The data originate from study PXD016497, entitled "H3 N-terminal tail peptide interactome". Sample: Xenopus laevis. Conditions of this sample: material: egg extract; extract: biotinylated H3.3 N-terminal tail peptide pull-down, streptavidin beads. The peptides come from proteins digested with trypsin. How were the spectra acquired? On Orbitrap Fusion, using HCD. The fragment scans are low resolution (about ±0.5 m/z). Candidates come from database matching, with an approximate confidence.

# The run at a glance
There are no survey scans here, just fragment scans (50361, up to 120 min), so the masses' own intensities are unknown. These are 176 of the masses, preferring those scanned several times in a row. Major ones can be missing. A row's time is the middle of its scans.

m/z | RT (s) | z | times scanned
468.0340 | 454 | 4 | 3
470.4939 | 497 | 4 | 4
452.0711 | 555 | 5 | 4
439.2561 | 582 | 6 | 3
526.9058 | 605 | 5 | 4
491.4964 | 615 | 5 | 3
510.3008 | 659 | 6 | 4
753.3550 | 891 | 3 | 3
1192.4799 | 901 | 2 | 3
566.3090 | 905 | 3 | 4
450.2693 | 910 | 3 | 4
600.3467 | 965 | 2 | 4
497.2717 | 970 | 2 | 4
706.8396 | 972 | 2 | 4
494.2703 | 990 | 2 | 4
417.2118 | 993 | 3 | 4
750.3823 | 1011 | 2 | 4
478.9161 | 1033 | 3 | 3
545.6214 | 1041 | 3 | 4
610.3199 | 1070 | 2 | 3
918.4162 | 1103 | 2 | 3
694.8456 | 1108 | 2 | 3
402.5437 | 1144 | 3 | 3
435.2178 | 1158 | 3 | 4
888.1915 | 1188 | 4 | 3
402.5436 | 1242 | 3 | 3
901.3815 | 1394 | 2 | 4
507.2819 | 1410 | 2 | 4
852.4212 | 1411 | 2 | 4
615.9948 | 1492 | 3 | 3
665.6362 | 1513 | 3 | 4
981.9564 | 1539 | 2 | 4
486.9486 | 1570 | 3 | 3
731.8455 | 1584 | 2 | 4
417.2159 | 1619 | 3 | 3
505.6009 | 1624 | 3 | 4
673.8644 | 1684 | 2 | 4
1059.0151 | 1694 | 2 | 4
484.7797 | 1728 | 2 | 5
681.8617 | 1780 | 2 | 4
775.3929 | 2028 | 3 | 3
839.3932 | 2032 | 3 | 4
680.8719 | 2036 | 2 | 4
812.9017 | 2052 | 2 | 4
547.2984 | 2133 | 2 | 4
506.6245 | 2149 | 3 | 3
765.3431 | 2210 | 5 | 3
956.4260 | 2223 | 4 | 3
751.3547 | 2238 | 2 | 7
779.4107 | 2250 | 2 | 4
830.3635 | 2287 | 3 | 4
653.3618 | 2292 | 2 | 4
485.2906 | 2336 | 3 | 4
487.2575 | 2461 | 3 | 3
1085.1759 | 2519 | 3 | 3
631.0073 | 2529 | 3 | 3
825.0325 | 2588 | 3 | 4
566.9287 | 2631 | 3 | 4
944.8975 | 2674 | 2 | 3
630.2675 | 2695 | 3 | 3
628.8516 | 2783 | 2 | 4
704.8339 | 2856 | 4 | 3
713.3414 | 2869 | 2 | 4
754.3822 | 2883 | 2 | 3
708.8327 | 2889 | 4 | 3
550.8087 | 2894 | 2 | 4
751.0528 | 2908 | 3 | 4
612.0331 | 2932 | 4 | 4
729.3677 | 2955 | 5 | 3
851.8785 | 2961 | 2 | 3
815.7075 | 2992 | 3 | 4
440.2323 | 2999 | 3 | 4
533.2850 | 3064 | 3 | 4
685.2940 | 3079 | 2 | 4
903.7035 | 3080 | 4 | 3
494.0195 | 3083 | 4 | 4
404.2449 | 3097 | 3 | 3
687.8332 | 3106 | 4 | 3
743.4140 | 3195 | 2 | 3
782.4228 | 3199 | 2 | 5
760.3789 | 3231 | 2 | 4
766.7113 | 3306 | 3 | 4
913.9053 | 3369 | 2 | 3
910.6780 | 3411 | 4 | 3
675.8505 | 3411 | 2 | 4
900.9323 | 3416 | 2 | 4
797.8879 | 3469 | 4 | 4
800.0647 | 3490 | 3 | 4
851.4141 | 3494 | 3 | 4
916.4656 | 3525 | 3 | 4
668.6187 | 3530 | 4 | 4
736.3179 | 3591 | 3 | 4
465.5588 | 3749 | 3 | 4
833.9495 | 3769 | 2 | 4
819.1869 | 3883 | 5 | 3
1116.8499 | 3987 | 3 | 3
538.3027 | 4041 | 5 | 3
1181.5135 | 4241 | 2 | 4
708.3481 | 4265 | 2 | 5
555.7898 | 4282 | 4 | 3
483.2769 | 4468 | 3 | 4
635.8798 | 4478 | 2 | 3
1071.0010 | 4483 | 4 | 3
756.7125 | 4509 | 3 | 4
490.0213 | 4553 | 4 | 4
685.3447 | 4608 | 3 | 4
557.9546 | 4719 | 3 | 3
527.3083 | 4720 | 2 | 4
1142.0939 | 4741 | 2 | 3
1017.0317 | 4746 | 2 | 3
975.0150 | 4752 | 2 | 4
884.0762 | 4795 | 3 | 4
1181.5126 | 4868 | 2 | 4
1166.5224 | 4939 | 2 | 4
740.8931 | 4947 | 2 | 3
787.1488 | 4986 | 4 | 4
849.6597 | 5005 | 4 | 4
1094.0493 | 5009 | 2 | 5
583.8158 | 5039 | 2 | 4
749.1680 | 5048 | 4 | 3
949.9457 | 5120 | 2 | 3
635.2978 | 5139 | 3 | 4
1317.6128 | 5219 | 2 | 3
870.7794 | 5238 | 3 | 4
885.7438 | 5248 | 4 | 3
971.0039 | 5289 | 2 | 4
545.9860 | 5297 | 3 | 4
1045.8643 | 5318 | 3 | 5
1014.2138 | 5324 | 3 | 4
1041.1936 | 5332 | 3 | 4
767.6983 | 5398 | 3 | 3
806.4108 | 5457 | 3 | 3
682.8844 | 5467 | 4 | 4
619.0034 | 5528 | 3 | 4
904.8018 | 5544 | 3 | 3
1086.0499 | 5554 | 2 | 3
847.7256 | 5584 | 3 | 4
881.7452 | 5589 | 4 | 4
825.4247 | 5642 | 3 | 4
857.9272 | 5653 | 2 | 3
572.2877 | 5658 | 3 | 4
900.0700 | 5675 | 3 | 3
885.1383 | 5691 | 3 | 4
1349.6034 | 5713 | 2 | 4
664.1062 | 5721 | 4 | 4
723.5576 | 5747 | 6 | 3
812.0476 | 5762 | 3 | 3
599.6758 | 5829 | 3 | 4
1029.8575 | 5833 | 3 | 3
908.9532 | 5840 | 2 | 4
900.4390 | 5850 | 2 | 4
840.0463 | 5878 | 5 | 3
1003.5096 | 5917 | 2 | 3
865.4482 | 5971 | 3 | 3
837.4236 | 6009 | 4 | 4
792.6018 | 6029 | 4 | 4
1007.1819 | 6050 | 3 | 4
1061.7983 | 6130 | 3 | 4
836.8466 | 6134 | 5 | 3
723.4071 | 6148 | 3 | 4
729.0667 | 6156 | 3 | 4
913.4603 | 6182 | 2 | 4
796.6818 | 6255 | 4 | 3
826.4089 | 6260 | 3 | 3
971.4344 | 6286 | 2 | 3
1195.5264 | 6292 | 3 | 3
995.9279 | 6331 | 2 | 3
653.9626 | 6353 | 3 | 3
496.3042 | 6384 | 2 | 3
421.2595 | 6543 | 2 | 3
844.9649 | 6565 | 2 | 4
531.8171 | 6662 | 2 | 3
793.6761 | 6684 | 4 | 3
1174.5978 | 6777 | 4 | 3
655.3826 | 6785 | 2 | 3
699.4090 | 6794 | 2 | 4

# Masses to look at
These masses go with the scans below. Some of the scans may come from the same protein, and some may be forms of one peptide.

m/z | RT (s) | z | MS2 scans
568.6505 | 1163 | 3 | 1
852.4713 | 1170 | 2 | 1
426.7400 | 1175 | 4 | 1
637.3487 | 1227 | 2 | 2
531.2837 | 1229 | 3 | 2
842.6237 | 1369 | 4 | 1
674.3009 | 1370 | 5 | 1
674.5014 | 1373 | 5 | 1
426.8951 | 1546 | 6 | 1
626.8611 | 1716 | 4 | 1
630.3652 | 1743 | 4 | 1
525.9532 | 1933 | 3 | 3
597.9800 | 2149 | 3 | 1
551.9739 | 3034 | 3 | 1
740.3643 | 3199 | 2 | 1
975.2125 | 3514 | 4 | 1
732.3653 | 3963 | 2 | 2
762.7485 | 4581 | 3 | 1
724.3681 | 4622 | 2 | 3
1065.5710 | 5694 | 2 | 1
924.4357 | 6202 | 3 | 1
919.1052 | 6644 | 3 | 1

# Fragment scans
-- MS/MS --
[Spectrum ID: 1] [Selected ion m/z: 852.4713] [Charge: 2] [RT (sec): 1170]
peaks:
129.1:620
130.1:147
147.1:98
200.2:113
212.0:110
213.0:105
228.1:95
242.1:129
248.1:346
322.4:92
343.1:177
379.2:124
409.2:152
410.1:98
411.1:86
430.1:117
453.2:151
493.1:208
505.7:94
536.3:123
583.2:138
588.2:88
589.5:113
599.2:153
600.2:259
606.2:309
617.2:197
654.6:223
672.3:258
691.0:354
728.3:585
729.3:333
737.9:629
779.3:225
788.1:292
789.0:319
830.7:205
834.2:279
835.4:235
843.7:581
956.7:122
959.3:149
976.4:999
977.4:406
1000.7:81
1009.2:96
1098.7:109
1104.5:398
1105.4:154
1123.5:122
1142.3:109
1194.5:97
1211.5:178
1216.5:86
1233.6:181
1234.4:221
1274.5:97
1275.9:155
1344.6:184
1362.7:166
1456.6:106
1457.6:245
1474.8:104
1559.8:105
Peptide matches:
* KTLQEKPSSVLNMTK: secure
Fragment matches: y1-H2O = 129.1, y1 = 147.1, b2-H2O = 212.0, y2 = 248.1, b3 = 343.1, y3 = 379.2, b4-H2O = 453.2, y4 = 493.1, b5-NH3 = 583.2, y5-H2O = 588.2, b5 = 600.2, y5 = 606.2, y11^2 = 617.2, y12-H2O^2 = 672.3, b6 = 728.3, b6 iso1 = 729.3, y13^2 = 737.9, b14^2 or y14-H2O^2 = 779.3, precursor-H2O^2 = 843.7, y9-NH3 = 959.3, y9 = 976.4, y9 iso1 = 977.4, y10 = 1104.5, y10 iso1 = 1105.4, b11-NH3 = 1194.5, b11 = 1211.5, y11-NH3 = 1216.5, y11 = 1233.6, b13 = 1456.6, y13-NH3 = 1457.6, y13 = 1474.8

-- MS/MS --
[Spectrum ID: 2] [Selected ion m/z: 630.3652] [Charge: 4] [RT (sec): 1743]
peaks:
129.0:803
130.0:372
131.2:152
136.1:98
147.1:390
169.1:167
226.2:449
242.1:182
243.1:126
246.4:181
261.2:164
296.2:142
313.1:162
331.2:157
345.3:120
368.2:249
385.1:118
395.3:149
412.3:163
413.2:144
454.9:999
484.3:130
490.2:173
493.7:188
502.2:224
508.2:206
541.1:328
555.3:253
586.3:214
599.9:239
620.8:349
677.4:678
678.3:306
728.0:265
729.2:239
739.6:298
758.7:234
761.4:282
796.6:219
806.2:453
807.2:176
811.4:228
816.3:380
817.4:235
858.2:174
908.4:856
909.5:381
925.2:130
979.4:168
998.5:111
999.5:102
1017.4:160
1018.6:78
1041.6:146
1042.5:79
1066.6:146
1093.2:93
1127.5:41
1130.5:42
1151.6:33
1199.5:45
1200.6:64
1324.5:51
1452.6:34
Peptide matches:
* SGPK[Methyl]PFTSPKPTNVSAPAAKPVVVK: favoured
Fragment matches: y1-H2O = 129.0, y1 = 147.1, b3 = 242.1, y3 = 345.3, y9^2 = 454.9, y10^2 = 490.2, y5 = 541.1, b12^2 = 620.8, b13^2 = 677.4, y15^2 = 739.6, b15-H2O^2 = 761.4, b16^2 = 806.2, y8 = 811.4, b8 = 816.3, b8 iso1 = 817.4, y9 = 908.4, y9 iso1 = 909.5, b19^2 = 925.2, y10 = 979.4, b10 = 1041.6, b10 iso1 = 1042.5, y11 = 1066.6, b14 = 1452.6

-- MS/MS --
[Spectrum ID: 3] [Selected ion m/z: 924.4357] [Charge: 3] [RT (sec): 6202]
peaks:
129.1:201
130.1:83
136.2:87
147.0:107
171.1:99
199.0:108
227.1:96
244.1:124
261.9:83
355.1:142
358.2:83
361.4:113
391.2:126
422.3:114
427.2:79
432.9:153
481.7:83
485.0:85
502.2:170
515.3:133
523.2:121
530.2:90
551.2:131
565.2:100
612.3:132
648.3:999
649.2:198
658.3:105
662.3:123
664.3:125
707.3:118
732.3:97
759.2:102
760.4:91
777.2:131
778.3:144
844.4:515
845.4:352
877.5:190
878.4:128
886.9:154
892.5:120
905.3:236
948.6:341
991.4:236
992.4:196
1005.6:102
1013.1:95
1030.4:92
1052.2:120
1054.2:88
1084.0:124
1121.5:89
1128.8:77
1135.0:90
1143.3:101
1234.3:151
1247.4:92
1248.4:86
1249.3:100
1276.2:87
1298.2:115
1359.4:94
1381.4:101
Peptide matches:
* SSEM[Oxidation]NVLVPTSGGDFNEFPVPEQFK: secure
Fragment matches: y1 = 147.0, y3 = 422.3, y4 = 551.2, b5 = 565.2, y5 = 648.3, y5 iso1 = 649.2, b6 = 664.3, b7-H2O = 759.2, b7 or y13^2 = 777.2, y7 = 844.4, y7 iso1 = 845.4, y17^2 = 948.6, y8 = 991.4, b19^2 = 1013.1, y10 or y22^2 = 1234.3, y11 = 1381.4

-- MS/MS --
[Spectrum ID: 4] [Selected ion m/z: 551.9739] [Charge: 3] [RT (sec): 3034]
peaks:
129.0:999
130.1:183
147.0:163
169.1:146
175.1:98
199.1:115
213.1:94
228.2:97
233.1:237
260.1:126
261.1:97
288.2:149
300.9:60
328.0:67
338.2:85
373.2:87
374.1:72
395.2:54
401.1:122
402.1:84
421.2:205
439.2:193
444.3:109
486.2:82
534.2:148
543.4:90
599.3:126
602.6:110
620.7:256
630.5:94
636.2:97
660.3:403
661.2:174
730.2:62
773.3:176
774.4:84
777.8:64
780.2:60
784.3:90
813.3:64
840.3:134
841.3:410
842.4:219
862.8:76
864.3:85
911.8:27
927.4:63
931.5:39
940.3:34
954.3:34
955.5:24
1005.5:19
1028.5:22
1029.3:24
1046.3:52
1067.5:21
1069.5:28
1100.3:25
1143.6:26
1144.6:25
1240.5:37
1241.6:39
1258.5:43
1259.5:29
Peptide matches:
* VKPAPDDGTLSEALLK: secure
Fragment matches: y1-H2O = 129.0, y1 = 147.0, b4^2 = 199.1, b2 = 228.2, y2 = 260.1, y3 = 373.2, y4 = 444.3, y12-H2O^2 = 620.7, y6 = 660.3, y6 iso1 = 661.2, y7 = 773.3, y7 iso1 = 774.4, y15^2 = 777.8, b9-NH3 = 864.3, y9 = 931.5, y10-H2O = 1028.5, y11-H2O = 1143.6, y12-NH3 = 1241.6, y12 = 1258.5, y12 iso1 = 1259.5

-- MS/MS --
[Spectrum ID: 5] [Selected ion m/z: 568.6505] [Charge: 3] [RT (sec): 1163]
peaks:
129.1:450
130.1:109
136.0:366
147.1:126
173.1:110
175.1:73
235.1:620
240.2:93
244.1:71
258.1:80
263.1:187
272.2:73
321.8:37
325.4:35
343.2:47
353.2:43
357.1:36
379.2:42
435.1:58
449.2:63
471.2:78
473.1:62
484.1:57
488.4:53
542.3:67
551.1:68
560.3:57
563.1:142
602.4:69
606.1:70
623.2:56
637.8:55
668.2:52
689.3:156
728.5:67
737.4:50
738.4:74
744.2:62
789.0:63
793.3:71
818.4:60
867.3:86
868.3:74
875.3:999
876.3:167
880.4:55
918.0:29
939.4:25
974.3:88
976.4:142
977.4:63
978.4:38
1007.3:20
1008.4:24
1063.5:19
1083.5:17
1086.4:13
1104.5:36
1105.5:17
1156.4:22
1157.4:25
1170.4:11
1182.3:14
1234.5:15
The same neutral mass as scan 1, at another charge and at about the same time. Recurring here: that scan's b3, b6, y1, y3, y9 and y10.
Peptide matches:
* KTLQEKPSSVLNMTK: probable
Fragment matches: y1-H2O = 129.1, y1 = 147.1, b3 = 343.2, y6^2 = 353.2, y3 = 379.2, b4 = 471.2, b6 = 728.5, y9 = 976.4, y9 iso1 = 977.4, y10 = 1104.5, y10 iso1 = 1105.5

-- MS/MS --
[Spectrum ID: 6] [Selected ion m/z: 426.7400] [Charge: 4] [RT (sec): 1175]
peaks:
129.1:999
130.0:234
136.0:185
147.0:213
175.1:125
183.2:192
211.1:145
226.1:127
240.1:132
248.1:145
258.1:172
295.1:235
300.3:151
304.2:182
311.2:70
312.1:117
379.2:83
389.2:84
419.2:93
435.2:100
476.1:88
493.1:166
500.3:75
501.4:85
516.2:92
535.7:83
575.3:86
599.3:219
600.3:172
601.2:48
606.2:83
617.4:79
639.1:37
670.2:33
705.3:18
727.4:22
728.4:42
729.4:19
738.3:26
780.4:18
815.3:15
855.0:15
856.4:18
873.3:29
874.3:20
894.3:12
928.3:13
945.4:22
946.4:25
The same neutral mass as scan 5, in a different charge state and at about the same time. The peaks in common include scan 5's b6, y1 and y3.
Peptide matches:
* KTLQEKPSSVLNMTK: secure
Fragment matches: y1-H2O = 129.1, y1 = 147.0, y2 = 248.1, y3 = 379.2, y4-NH3 = 476.1, y4 = 493.1, b9^2 = 500.3, y5 = 606.2, y11^2 = 617.4, b6 = 728.4, b6 iso1 = 729.4, y13^2 = 738.3

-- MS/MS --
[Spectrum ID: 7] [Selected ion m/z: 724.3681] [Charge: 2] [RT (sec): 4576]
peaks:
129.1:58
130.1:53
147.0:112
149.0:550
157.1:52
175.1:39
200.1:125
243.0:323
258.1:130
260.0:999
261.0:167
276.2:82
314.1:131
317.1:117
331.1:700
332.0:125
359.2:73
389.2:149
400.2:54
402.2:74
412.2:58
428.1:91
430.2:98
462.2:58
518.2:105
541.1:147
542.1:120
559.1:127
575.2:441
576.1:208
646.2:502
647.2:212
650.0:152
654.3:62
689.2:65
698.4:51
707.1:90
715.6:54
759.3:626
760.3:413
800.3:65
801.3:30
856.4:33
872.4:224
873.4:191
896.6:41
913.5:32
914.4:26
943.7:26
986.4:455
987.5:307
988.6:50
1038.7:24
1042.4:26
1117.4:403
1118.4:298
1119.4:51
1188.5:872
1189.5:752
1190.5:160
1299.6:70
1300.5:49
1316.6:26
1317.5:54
Peptide matches:
* MQAMNILAGELEK: secure
Fragment matches: y1-H2O = 129.1, y1 = 147.0, b2-NH3 = 243.0, y2-H2O = 258.1, b2 = 260.0, y2 = 276.2, b3-NH3 = 314.1, b3 = 331.1, y3 = 389.2, b4 = 462.2, y4 = 518.2, b5-NH3 = 559.1, y5 = 575.2, b5 = 576.1, y6 = 646.2, y6 iso1 = 647.2, y12-H2O^2 = 650.0, b6 = 689.2, y7 = 759.3, b8-NH3 = 856.4, y8 = 872.4, y9 = 986.4, y9 iso1 = 987.5, b10-NH3 = 1042.4, y10 = 1117.4, y10 iso1 = 1118.4, y11 = 1188.5, y11 iso1 = 1189.5, y12-NH3 = 1299.6, y12-NH3 iso1 = 1300.5, y12 = 1316.6

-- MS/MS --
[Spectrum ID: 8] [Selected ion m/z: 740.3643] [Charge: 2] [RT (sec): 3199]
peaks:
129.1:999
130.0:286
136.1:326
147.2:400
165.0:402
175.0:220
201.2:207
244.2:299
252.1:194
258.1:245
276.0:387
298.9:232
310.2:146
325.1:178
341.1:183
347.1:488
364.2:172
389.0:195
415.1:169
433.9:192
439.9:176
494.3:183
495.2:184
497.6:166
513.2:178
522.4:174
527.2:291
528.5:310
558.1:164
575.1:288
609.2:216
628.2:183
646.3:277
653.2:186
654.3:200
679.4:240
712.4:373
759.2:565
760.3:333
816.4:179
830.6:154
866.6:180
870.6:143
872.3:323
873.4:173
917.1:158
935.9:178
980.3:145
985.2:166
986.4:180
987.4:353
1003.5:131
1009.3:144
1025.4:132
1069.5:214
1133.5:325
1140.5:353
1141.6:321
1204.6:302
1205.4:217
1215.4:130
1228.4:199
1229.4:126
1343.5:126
Against scan 7, this peptide measures about 31.99 Da heavier. Shared peaks include scan 7's y1, y3, y5, y6, y7, y8 and y9. Shifted by that mass: scan 7's b4 to 494.3.
Peptide matches:
* M[Oxidation]QAM[Oxidation]NILAGELEK: secure
Fragment matches: y1-H2O = 129.1, y1 = 147.2, b2-H2O or y2-H2O = 258.1, b2 or y2 = 276.0, b3 = 347.1, y3 = 389.0, b4 = 494.3, y5 = 575.1, y6-H2O = 628.2, y6 = 646.3, y7 = 759.2, y7 iso1 = 760.3, b7-H2O = 816.4, y8 = 872.3, y8 iso1 = 873.4, y9 = 986.4, y10 = 1133.5, y11 = 1204.6, y11 iso1 = 1205.4

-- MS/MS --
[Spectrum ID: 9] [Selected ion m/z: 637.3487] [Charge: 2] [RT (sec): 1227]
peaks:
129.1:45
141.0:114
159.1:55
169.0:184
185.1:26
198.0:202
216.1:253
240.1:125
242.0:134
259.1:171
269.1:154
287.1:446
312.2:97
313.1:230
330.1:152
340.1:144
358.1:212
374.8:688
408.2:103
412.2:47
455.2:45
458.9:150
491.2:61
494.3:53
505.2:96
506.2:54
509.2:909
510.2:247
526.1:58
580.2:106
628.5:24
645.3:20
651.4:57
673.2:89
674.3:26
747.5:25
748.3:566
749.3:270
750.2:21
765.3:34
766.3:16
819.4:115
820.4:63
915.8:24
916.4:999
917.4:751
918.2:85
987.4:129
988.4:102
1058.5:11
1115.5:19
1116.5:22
Peptide matches:
* ASGAAPAPAAPPAPK: secure
Fragment matches: y1-H2O = 129.1, b2-H2O = 141.0, b2 = 159.1, b3-H2O = 198.0, b3 = 216.1, a4 = 259.1, b4-H2O = 269.1, b4 = 287.1, a5 = 330.1, b5-H2O = 340.1, b5 = 358.1, y8^2 = 374.8, y4 = 412.2, b6 = 455.2, y10^2 = 458.9, y5-H2O = 491.2, y11^2 = 494.3, y5 = 509.2, y5 iso1 = 510.2, b7 = 526.1, y6 = 580.2, precursor-H2O^2 = 628.5, y7 = 651.4, y8 = 748.3, y8 iso1 = 749.3, b10 = 765.3, b10 iso1 = 766.3, y9 = 819.4, y9 iso1 = 820.4, y10 = 916.4, y10 iso1 = 917.4, y11 = 987.4, y11 iso1 = 988.4, y12 = 1058.5, y13 = 1115.5

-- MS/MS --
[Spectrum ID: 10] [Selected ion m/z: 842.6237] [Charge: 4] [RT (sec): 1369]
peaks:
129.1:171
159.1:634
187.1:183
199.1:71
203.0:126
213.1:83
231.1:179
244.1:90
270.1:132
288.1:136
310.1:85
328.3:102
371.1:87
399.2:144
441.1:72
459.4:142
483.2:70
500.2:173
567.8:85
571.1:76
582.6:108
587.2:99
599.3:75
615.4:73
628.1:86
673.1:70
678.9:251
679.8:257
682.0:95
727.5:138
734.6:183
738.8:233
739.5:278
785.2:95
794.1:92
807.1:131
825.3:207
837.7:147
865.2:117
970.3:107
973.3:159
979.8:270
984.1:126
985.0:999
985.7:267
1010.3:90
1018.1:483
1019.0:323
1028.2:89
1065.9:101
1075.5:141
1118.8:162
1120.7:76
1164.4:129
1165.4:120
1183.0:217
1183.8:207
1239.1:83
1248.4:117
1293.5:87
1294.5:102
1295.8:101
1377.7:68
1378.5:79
Peptide matches:
* SVTEPTEMQESNPGQAEMKEPETEHAHSEK: probable
Fragment matches: y1-H2O = 129.1, a2 = 159.1, b2 = 187.1, b3-H2O = 270.1, b3 = 288.1, b4-H2O = 399.2, y4-NH3 = 483.2, y4 = 500.2, y5 = 571.1, b6 = 615.4, y18-H2O^3 = 673.1, y18^2 = 1018.1, y20^2 = 1118.8, y10 = 1164.4, y10 iso1 = 1165.4, y21^2 = 1183.0, y11 = 1293.5

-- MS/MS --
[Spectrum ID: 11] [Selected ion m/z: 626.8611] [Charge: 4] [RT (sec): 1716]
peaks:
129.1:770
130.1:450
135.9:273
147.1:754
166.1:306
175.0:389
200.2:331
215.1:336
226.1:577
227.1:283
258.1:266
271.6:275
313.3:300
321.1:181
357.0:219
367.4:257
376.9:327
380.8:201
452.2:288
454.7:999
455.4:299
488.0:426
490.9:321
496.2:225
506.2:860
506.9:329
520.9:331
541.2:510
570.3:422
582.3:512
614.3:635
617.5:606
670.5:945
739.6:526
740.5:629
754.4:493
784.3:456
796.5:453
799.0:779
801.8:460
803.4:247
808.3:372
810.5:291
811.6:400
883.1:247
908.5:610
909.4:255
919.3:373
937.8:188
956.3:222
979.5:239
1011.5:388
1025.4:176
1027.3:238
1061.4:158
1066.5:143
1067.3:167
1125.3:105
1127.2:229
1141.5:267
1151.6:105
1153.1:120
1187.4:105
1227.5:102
Peptide matches:
* SGPKPFTSPKPTNVSAPAAKPVVVK: probable
Fragment matches: y1-H2O = 129.1, y1 = 147.1, y5 = 541.2, b6 = 614.3, b13^2 = 670.5, y15^2 = 739.6, y7 = 740.5, b8-H2O = 784.3, b16^2 = 799.0, y16^2 = 803.4, y8 = 811.6, b18^2 = 883.1, y9 = 908.5, y9 iso1 = 909.4, y10 = 979.5, b10 = 1027.3, y11 = 1066.5

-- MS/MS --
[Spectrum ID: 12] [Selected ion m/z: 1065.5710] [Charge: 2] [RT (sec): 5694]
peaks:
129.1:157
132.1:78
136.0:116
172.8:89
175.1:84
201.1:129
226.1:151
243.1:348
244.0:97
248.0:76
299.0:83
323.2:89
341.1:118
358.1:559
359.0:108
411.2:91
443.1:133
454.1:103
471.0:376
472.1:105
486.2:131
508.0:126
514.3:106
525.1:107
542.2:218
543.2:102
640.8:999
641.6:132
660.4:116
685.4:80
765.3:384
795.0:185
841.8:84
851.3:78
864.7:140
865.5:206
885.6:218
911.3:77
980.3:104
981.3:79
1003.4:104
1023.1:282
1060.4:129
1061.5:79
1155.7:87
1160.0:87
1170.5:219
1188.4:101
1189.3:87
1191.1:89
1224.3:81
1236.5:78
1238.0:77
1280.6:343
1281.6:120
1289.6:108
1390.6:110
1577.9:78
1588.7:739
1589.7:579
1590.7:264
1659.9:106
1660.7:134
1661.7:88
Peptide matches:
* NQDLAPTTTEQASILSLVTK: probable
Fragment matches: y1-H2O = 129.1, b2-NH3 = 226.1, b2 = 243.1, y2 = 248.0, b3-NH3 = 341.1, b3 = 358.1, b3 iso1 = 359.0, a4 = 443.1, b4-NH3 = 454.1, b4 = 471.0, b4 iso1 = 472.1, b5-NH3 = 525.1, b5 = 542.2, b5 iso1 = 543.2, y6 = 660.4, y15^2 = 795.0, y11-H2O = 1170.5, y12 = 1289.6, y13 = 1390.6, y15 = 1588.7, y15 iso1 = 1589.7, y16 = 1659.9, y16 iso1 = 1660.7

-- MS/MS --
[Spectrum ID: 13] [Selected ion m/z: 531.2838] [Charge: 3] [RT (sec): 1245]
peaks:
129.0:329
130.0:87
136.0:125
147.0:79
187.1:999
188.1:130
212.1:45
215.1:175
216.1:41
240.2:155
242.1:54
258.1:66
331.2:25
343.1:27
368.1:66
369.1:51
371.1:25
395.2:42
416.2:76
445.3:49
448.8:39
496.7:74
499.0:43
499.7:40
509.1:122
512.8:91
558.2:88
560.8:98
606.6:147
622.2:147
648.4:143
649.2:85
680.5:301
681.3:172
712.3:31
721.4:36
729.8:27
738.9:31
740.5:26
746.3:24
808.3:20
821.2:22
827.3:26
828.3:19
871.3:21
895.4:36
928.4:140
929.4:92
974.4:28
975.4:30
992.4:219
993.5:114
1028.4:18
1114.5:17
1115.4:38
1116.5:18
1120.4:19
Compared with scan 1, this peptide measures about 112.10 Da lighter. The peaks in common include that scan's y1. Shifted by that mass, divided by the ion's charge: scan 1's y10 to 992.4 (y9 here), y11^2 to 560.8 (y10^2 here).
Peptide matches:
* TLQEKPSSVLNM[Oxidation]TK: secure
Fragment matches: y1-H2O = 129.0, y1 = 147.0, a2 = 187.1, b2 = 215.1, b3 = 343.1, y3 = 395.2, y9^2 = 496.7, y4 = 509.1, y10^2 = 560.8, y5 = 622.2, y12-H2O^2 = 680.5, y6 = 721.4, y13^2 = 746.3, y7 = 808.3, b8 = 871.3, y8 = 895.4, y9-H2O = 974.4, y9-NH3 = 975.4, y9 = 992.4, y9 iso1 = 993.5, y10 = 1120.4

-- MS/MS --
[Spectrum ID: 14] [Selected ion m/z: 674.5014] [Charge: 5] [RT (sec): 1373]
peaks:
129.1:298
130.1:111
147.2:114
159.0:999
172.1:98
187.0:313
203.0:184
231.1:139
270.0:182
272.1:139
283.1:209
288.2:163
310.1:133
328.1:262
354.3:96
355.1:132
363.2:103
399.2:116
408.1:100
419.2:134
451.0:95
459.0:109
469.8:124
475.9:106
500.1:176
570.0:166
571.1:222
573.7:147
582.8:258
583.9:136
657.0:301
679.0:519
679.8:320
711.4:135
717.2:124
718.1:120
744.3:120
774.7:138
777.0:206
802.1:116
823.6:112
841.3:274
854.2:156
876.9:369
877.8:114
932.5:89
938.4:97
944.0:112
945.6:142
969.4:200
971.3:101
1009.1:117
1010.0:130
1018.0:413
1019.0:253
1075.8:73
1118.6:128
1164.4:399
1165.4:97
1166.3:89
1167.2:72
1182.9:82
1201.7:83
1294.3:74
Peptide matches:
* SVTEPTEMQESNPGQAEMKEPETEHAHSEK picked at isotope +1: secure
Fragment matches: y1-H2O = 129.1, a2 = 159.0, b2 = 187.0, b3-H2O = 270.0, b3 = 288.2, y3 = 363.2, b4-H2O = 399.2, y7^2 = 419.2, y8^2 = 469.8, y4 = 500.1, y5 = 571.1, y10^2 = 582.8, y18^3 = 679.0, y19^3 = 717.2, b7 = 744.3, y13^2 = 777.0, y14^2 = 841.3, y15^2 = 876.9, y8 = 938.4, y17^2 = 969.4, y18-H2O^2 = 1009.1, y18^2 = 1018.0, y20^2 = 1118.6, y10 = 1164.4, y10 iso1 = 1165.4, y21^2 = 1182.9

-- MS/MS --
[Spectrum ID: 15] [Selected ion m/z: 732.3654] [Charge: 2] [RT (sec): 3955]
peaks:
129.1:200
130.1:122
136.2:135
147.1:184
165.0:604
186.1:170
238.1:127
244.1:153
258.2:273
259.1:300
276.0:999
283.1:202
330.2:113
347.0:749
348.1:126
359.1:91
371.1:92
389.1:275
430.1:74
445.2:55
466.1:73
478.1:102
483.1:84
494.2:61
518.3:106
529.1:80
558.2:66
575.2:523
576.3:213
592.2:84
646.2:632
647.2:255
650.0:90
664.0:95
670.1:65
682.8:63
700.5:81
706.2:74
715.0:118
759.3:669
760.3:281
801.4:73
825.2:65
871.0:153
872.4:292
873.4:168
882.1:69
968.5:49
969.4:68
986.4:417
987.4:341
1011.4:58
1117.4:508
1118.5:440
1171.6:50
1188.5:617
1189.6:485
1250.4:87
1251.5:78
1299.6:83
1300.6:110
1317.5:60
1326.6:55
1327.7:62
Relative to scan 8, the neutral mass is about 16.00 Da lighter. The peaks in common include scan 8's b3, y1, y3, y5, y6, y7, y8 and y9. Moved by the same mass: that scan's b4 to 478.1, y10 to 1117.4, y11 to 1188.5.
Peptide matches:
* M[Oxidation]QAMNILAGELEK: secure
Fragment matches: y1 = 147.1, y2-NH3 or b2-NH3 = 259.1, y2 = 276.0, b3 = 347.0, y3-H2O or y7-H2O^2 = 371.1, y3 = 389.1, b4 = 478.1, y9^2 = 494.2, y4 = 518.3, y5-NH3 = 558.2, y5 = 575.2, y5 iso1 = 576.3, b5 = 592.2, y6 = 646.2, y6 iso1 = 647.2, y7 = 759.3, y7 iso1 = 760.3, y8 = 872.4, y8 iso1 = 873.4, y9-H2O = 968.5, y9-NH3 = 969.4, y9 = 986.4, y10 = 1117.4, y10 iso1 = 1118.5, y11 = 1188.5, y11 iso1 = 1189.6, y12-NH3 or b12-H2O = 1299.6, b12-NH3 = 1300.6, b12 = 1317.5

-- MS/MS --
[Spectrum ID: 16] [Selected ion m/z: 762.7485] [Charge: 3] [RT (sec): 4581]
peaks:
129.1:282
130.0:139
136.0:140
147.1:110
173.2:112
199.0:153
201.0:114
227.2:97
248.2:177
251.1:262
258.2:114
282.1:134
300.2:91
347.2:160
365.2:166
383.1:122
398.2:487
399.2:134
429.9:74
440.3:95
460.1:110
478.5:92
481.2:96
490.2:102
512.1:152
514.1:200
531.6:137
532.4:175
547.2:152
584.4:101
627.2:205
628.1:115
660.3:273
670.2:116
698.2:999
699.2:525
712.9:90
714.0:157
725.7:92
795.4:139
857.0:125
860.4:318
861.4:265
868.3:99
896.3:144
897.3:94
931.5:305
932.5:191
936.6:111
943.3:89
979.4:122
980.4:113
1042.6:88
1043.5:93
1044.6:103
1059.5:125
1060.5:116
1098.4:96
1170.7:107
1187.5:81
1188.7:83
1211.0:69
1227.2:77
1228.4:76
Compared with scan 12, the neutral mass is about 156.10 Da heavier. Recurring here: scan 12's y2 and y6. Shifted by that mass: scan 12's b3 to 514.1 (b4 here), b4 to 627.2 (b5 here), b5 to 698.2 (b6 here).
Peptide matches:
* RNQDLAPTTTEQASILSLVTK: secure
Fragment matches: a1 or y1-H2O = 129.1, b2^2 = 136.0, y1 = 147.1, y2 = 248.2, y3 = 347.2, b7^2 = 398.2, y4 = 460.1, b4 = 514.1, y5 = 547.2, b5 = 627.2, y6 = 660.3, b6 = 698.2, b6 iso1 = 699.2, b13^2 = 714.0, b7 = 795.4, y8 = 860.4, b8 = 896.3, b8 iso1 = 897.3, y9 = 931.5, y9 iso1 = 932.5, b9-H2O = 979.4, y10 = 1059.5, b10 = 1098.4, y11 = 1188.7

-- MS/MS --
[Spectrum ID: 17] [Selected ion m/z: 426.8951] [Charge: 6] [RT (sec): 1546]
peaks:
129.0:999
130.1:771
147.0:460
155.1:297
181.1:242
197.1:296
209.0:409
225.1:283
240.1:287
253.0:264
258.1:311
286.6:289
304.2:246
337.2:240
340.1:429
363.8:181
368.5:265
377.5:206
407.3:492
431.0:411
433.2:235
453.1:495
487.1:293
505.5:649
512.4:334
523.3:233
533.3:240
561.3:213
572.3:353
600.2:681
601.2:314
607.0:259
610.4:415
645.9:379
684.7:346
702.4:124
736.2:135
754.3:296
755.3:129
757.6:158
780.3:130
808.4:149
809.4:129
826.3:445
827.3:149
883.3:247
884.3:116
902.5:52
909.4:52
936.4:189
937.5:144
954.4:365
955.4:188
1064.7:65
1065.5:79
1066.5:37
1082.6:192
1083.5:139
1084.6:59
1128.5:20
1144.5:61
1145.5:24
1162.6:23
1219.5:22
Peptide matches:
* LSHDFPGEAAQIAHQKPRPTVEK: secure
Fragment matches: y1-H2O = 129.0, y1 = 147.0, y2-H2O = 258.1, b7^2 = 377.5, y11^3 = 431.0, b4 = 453.1, b5 = 600.2, b5 iso1 = 601.2, y10^2 or b17^3 = 610.4, y11^2 = 645.9, y12^2 = 702.4, b7-H2O = 736.2, b7 = 754.3, b7 iso1 = 755.3, y13-H2O^2 = 757.6, y7-H2O = 808.4, y7 = 826.3, y7 iso1 = 827.3, b8 = 883.3, b8 iso1 = 884.3, y16^2 = 902.5, b9-H2O or y8-H2O = 936.4, b9 or y8 = 954.4, y9-NH3 = 1065.5, y9-NH3 iso1 = 1066.5, y9 = 1082.6, y9 iso1 = 1083.5

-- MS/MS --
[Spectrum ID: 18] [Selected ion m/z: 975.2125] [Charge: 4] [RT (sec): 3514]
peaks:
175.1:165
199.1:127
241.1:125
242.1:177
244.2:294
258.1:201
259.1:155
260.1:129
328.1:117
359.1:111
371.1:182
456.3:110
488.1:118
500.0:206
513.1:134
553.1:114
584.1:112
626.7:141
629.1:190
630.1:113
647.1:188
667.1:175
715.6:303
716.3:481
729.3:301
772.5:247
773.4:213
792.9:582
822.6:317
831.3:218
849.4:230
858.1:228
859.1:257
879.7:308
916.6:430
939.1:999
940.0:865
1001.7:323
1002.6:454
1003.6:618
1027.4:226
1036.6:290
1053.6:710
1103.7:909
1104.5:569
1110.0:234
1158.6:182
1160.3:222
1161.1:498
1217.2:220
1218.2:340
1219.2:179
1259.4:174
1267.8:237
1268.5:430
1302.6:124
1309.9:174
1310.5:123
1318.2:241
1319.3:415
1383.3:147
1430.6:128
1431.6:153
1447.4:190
Peptide matches:
* DGSEEETEQEQTTNLTVEPHVIPNRGPYPYNQPK picked at isotope +1: probable
Fragment matches: b3-H2O = 242.1, y2 = 244.2, b4-H2O = 371.1, b6-H2O = 629.1, b6 = 647.1, y13^2 = 772.5, y16^2 = 939.1, y17^2 = 1003.6, y19^2 = 1103.7, y20^2 = 1160.3, y21^2 = 1217.2, y22^2 = 1267.8, y23^2 = 1318.2, y12 = 1430.6

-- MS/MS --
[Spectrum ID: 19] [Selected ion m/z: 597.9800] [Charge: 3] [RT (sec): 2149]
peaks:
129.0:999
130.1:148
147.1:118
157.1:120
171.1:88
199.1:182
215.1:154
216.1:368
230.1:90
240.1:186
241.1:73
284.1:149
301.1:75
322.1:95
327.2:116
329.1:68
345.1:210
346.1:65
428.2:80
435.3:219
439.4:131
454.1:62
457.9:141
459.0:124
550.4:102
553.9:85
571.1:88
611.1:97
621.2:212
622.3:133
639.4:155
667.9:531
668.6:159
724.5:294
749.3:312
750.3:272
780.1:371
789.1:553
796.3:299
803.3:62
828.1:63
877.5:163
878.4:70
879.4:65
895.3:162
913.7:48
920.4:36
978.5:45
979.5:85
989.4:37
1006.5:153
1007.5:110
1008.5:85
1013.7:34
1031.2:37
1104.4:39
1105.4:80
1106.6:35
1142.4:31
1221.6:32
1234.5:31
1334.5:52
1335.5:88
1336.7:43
Peptide matches:
* SKEIGGDVEKQADLFR: secure
Fragment matches: y1-H2O = 157.1, b2 = 216.1, y2 = 322.1, b3-H2O = 327.2, b3 = 345.1, y3 = 435.3, y7^2 or y12-H2O^3 = 439.4, y4 = 550.4, y10^2 = 611.1, y5 = 621.2, y11^2 = 639.4, y12^2 = 667.9, y13^2 = 724.5, y6 = 749.3, y14-H2O^2 = 780.1, y14^2 = 789.1, y7 = 877.5, y7 iso1 = 878.4, y8-NH3 = 989.4, y8 = 1006.5, y8 iso1 = 1007.5, y9 = 1105.4, y12 = 1334.5

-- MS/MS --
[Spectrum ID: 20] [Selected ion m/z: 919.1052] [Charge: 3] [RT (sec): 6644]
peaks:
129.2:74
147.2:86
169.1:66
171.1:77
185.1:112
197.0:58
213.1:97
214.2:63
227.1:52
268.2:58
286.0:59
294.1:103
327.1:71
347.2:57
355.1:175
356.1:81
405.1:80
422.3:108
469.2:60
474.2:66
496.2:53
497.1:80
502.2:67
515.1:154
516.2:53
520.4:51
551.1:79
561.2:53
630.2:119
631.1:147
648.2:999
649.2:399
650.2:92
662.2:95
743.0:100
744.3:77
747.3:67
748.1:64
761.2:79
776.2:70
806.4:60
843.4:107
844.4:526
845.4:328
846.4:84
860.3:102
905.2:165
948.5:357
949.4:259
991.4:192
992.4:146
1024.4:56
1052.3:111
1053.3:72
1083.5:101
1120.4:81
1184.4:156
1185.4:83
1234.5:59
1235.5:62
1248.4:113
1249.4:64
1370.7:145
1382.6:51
Compared with scan 3, this peptide measures about 15.99 Da lighter. Shared peaks include that scan's y1, y3, y4, y7, y8 and y17^2.
Peptide matches:
* SSEMNVLVPTSGGDFNEFPVPEQFK: secure
Fragment matches: y1 = 147.2, b3-H2O = 286.0, y2 = 294.1, y3-NH3 = 405.1, y3 = 422.3, y8^2 = 496.2, y4 = 551.1, b6-H2O or b13^2 = 630.2, b6-NH3 or y5-NH3 = 631.1, y5 or b6 = 648.2, y6 = 747.3, b8-NH3 = 843.4, y7 = 844.4, y7 iso1 = 845.4, b8 = 860.3, y17^2 = 948.5, y8 = 991.4, y8 iso1 = 992.4, y9 = 1120.4, b12-H2O = 1184.4, b12-H2O iso1 = 1185.4, y10 = 1234.5

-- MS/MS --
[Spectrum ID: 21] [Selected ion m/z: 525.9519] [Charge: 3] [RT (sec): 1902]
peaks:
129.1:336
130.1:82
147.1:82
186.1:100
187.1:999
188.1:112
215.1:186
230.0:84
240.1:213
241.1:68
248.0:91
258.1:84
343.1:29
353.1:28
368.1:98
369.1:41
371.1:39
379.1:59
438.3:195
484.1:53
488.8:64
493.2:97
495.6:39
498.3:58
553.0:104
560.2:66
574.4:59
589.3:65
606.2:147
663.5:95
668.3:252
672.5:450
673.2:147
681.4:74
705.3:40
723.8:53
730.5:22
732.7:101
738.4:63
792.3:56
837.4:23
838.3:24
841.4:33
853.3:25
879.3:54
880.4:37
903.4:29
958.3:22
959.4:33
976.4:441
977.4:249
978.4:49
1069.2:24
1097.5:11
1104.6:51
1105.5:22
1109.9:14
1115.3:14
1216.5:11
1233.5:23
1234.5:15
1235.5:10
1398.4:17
Compared with scan 13, this peptide measures about 16.00 Da lighter. The peaks in common include scan 13's b2, b3 and y1. Moved by the same mass: that scan's y3 to 379.1, y4 to 493.2, y5 to 606.2, y6 to 705.3, y7 to 792.3.
Peptide matches:
* TLQEKPSSVLNMTK: secure
Fragment matches: y1-H2O = 129.1, y1 = 147.1, a2 = 187.1, b2 = 215.1, y2-H2O = 230.0, y2 = 248.0, b3 = 343.1, y6^2 = 353.1, y3 = 379.1, y9^2 = 488.8, y4 = 493.2, y10^2 = 553.0, y5-NH3 = 589.3, y5 = 606.2, y12-H2O^2 = 672.5, y12^2 = 681.4, y6 = 705.3, y7 = 792.3, b8-H2O = 853.3, y8 = 879.3, y8 iso1 = 880.4, y9-NH3 = 959.4, y9 = 976.4, y9 iso1 = 977.4, y10 = 1104.6, y10 iso1 = 1105.5, y11 = 1233.5, y11 iso1 = 1234.5

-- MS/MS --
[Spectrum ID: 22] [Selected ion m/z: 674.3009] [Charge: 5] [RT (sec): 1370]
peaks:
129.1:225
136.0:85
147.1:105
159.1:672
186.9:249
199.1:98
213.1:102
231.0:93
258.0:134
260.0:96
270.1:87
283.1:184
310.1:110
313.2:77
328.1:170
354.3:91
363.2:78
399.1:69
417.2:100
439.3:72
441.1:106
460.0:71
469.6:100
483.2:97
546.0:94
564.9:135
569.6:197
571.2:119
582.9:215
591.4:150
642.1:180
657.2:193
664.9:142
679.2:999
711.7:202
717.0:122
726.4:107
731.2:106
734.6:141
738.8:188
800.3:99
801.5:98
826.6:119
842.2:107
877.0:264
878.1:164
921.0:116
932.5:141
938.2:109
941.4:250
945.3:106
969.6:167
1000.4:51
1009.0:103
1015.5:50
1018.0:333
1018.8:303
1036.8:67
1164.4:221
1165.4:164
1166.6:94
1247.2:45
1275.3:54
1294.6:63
The same neutral mass as scan 10, at another charge and at about the same time. Shared peaks include scan 10's b2, y5, y10 and y18^2.
Peptide matches:
* SVTEPTEMQESNPGQAEMKEPETEHAHSEK: secure
Fragment matches: y1-H2O = 129.1, y1 = 147.1, a2 = 159.1, b2 = 186.9, b3-H2O = 270.1, y3 = 363.2, b4-H2O = 399.1, b4 = 417.2, y4-NH3 = 483.2, y5 = 571.2, y10^2 = 582.9, y18^3 = 679.2, b7-H2O = 726.4, y15^2 = 877.0, y8 = 938.2, y16^2 = 941.4, y17^2 = 969.6, y18^2 = 1018.0, y10 = 1164.4, y10 iso1 = 1165.4, y22^2 = 1247.2

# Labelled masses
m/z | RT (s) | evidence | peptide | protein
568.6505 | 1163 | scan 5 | KTLQEKPSSVLNMTK | dapl1.L (or a close relative)
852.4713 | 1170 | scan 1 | KTLQEKPSSVLNMTK | dapl1.L (or a close relative)
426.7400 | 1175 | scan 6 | KTLQEKPSSVLNMTK | dapl1.L (or a close relative)
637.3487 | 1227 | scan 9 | ASGAAPAPAAPPAPK | a variant or close relative of cap1.L
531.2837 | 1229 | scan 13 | TLQEKPSSVLNM[Oxidation]TK | dapl1.L (or a close relative)
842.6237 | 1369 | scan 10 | SVTEPTEMQESNPGQAEMKEPETEHAHSEK | aqr.L
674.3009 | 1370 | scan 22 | SVTEPTEMQESNPGQAEMKEPETEHAHSEK | aqr.L
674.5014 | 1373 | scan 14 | SVTEPTEMQESNPGQAEMKEPETEHAHSEK picked at isotope +1 | aqr.L
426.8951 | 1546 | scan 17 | LSHDFPGEAAQIAHQKPRPTVEK | dapl1.L (or a close relative)
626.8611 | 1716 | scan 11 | SGPKPFTSPKPTNVSAPAAKPVVVK | cap1.L
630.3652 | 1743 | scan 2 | SGPK[Methyl]PFTSPKPTNVSAPAAKPVVVK (uncertain) | cap1.L, if the peptide is right
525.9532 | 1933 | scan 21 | TLQEKPSSVLNMTK | dapl1.L (or a close relative)
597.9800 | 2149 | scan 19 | SKEIGGDVEKQADLFR | cap1.L
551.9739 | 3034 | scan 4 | VKPAPDDGTLSEALLK | ilf2.S
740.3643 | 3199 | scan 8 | M[Oxidation]QAM[Oxidation]NILAGELEK | dapl1.L (or a close relative)
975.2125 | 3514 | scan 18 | DGSEEETEQEQTTNLTVEPHVIPNRGPYPYNQPK picked at isotope +1 | aqr.L
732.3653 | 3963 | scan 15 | M[Oxidation]QAMNILAGELEK | dapl1.L (or a close relative)
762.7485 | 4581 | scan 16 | RNQDLAPTTTEQASILSLVTK | ilf2.S
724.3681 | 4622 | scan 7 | MQAMNILAGELEK | dapl1.L (or a close relative)
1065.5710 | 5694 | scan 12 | NQDLAPTTTEQASILSLVTK | ilf2.S
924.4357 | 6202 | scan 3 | SSEM[Oxidation]NVLVPTSGGDFNEFPVPEQFK | cap1.L
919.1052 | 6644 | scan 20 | SSEMNVLVPTSGGDFNEFPVPEQFK | cap1.L

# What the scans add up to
- Scans 1, 5, 6, 7, 8, 13, 15, 17 and 21: 4 peptides of Death-associated protein-like 1.L (dapl1.L, A3KMT2). These scans cover residues 47-97 of its 113 residues. Each could also come from a close relative.
- Scans 3, 9, 11, 19 and 20: 4 peptides of Adenylyl cyclase-associated protein 1 (cap1.L, Q6DE60) or of its close relatives. Scan 2 may belong here too.
- Scans 4, 12 and 16: 3 peptides of Interleukin enhancer-binding factor 2 homolog isoform X1 (ilf2.S, A0A8J0TQU3). These scans cover residues 48-84 of its 393 residues.
- Scans 10, 14, 18 and 22: 2 peptides of RNA helicase aquarius (aqr.L, A0A1L8FAT2). These scans cover residues 749-782 and 1467-1496 of its 1566 residues.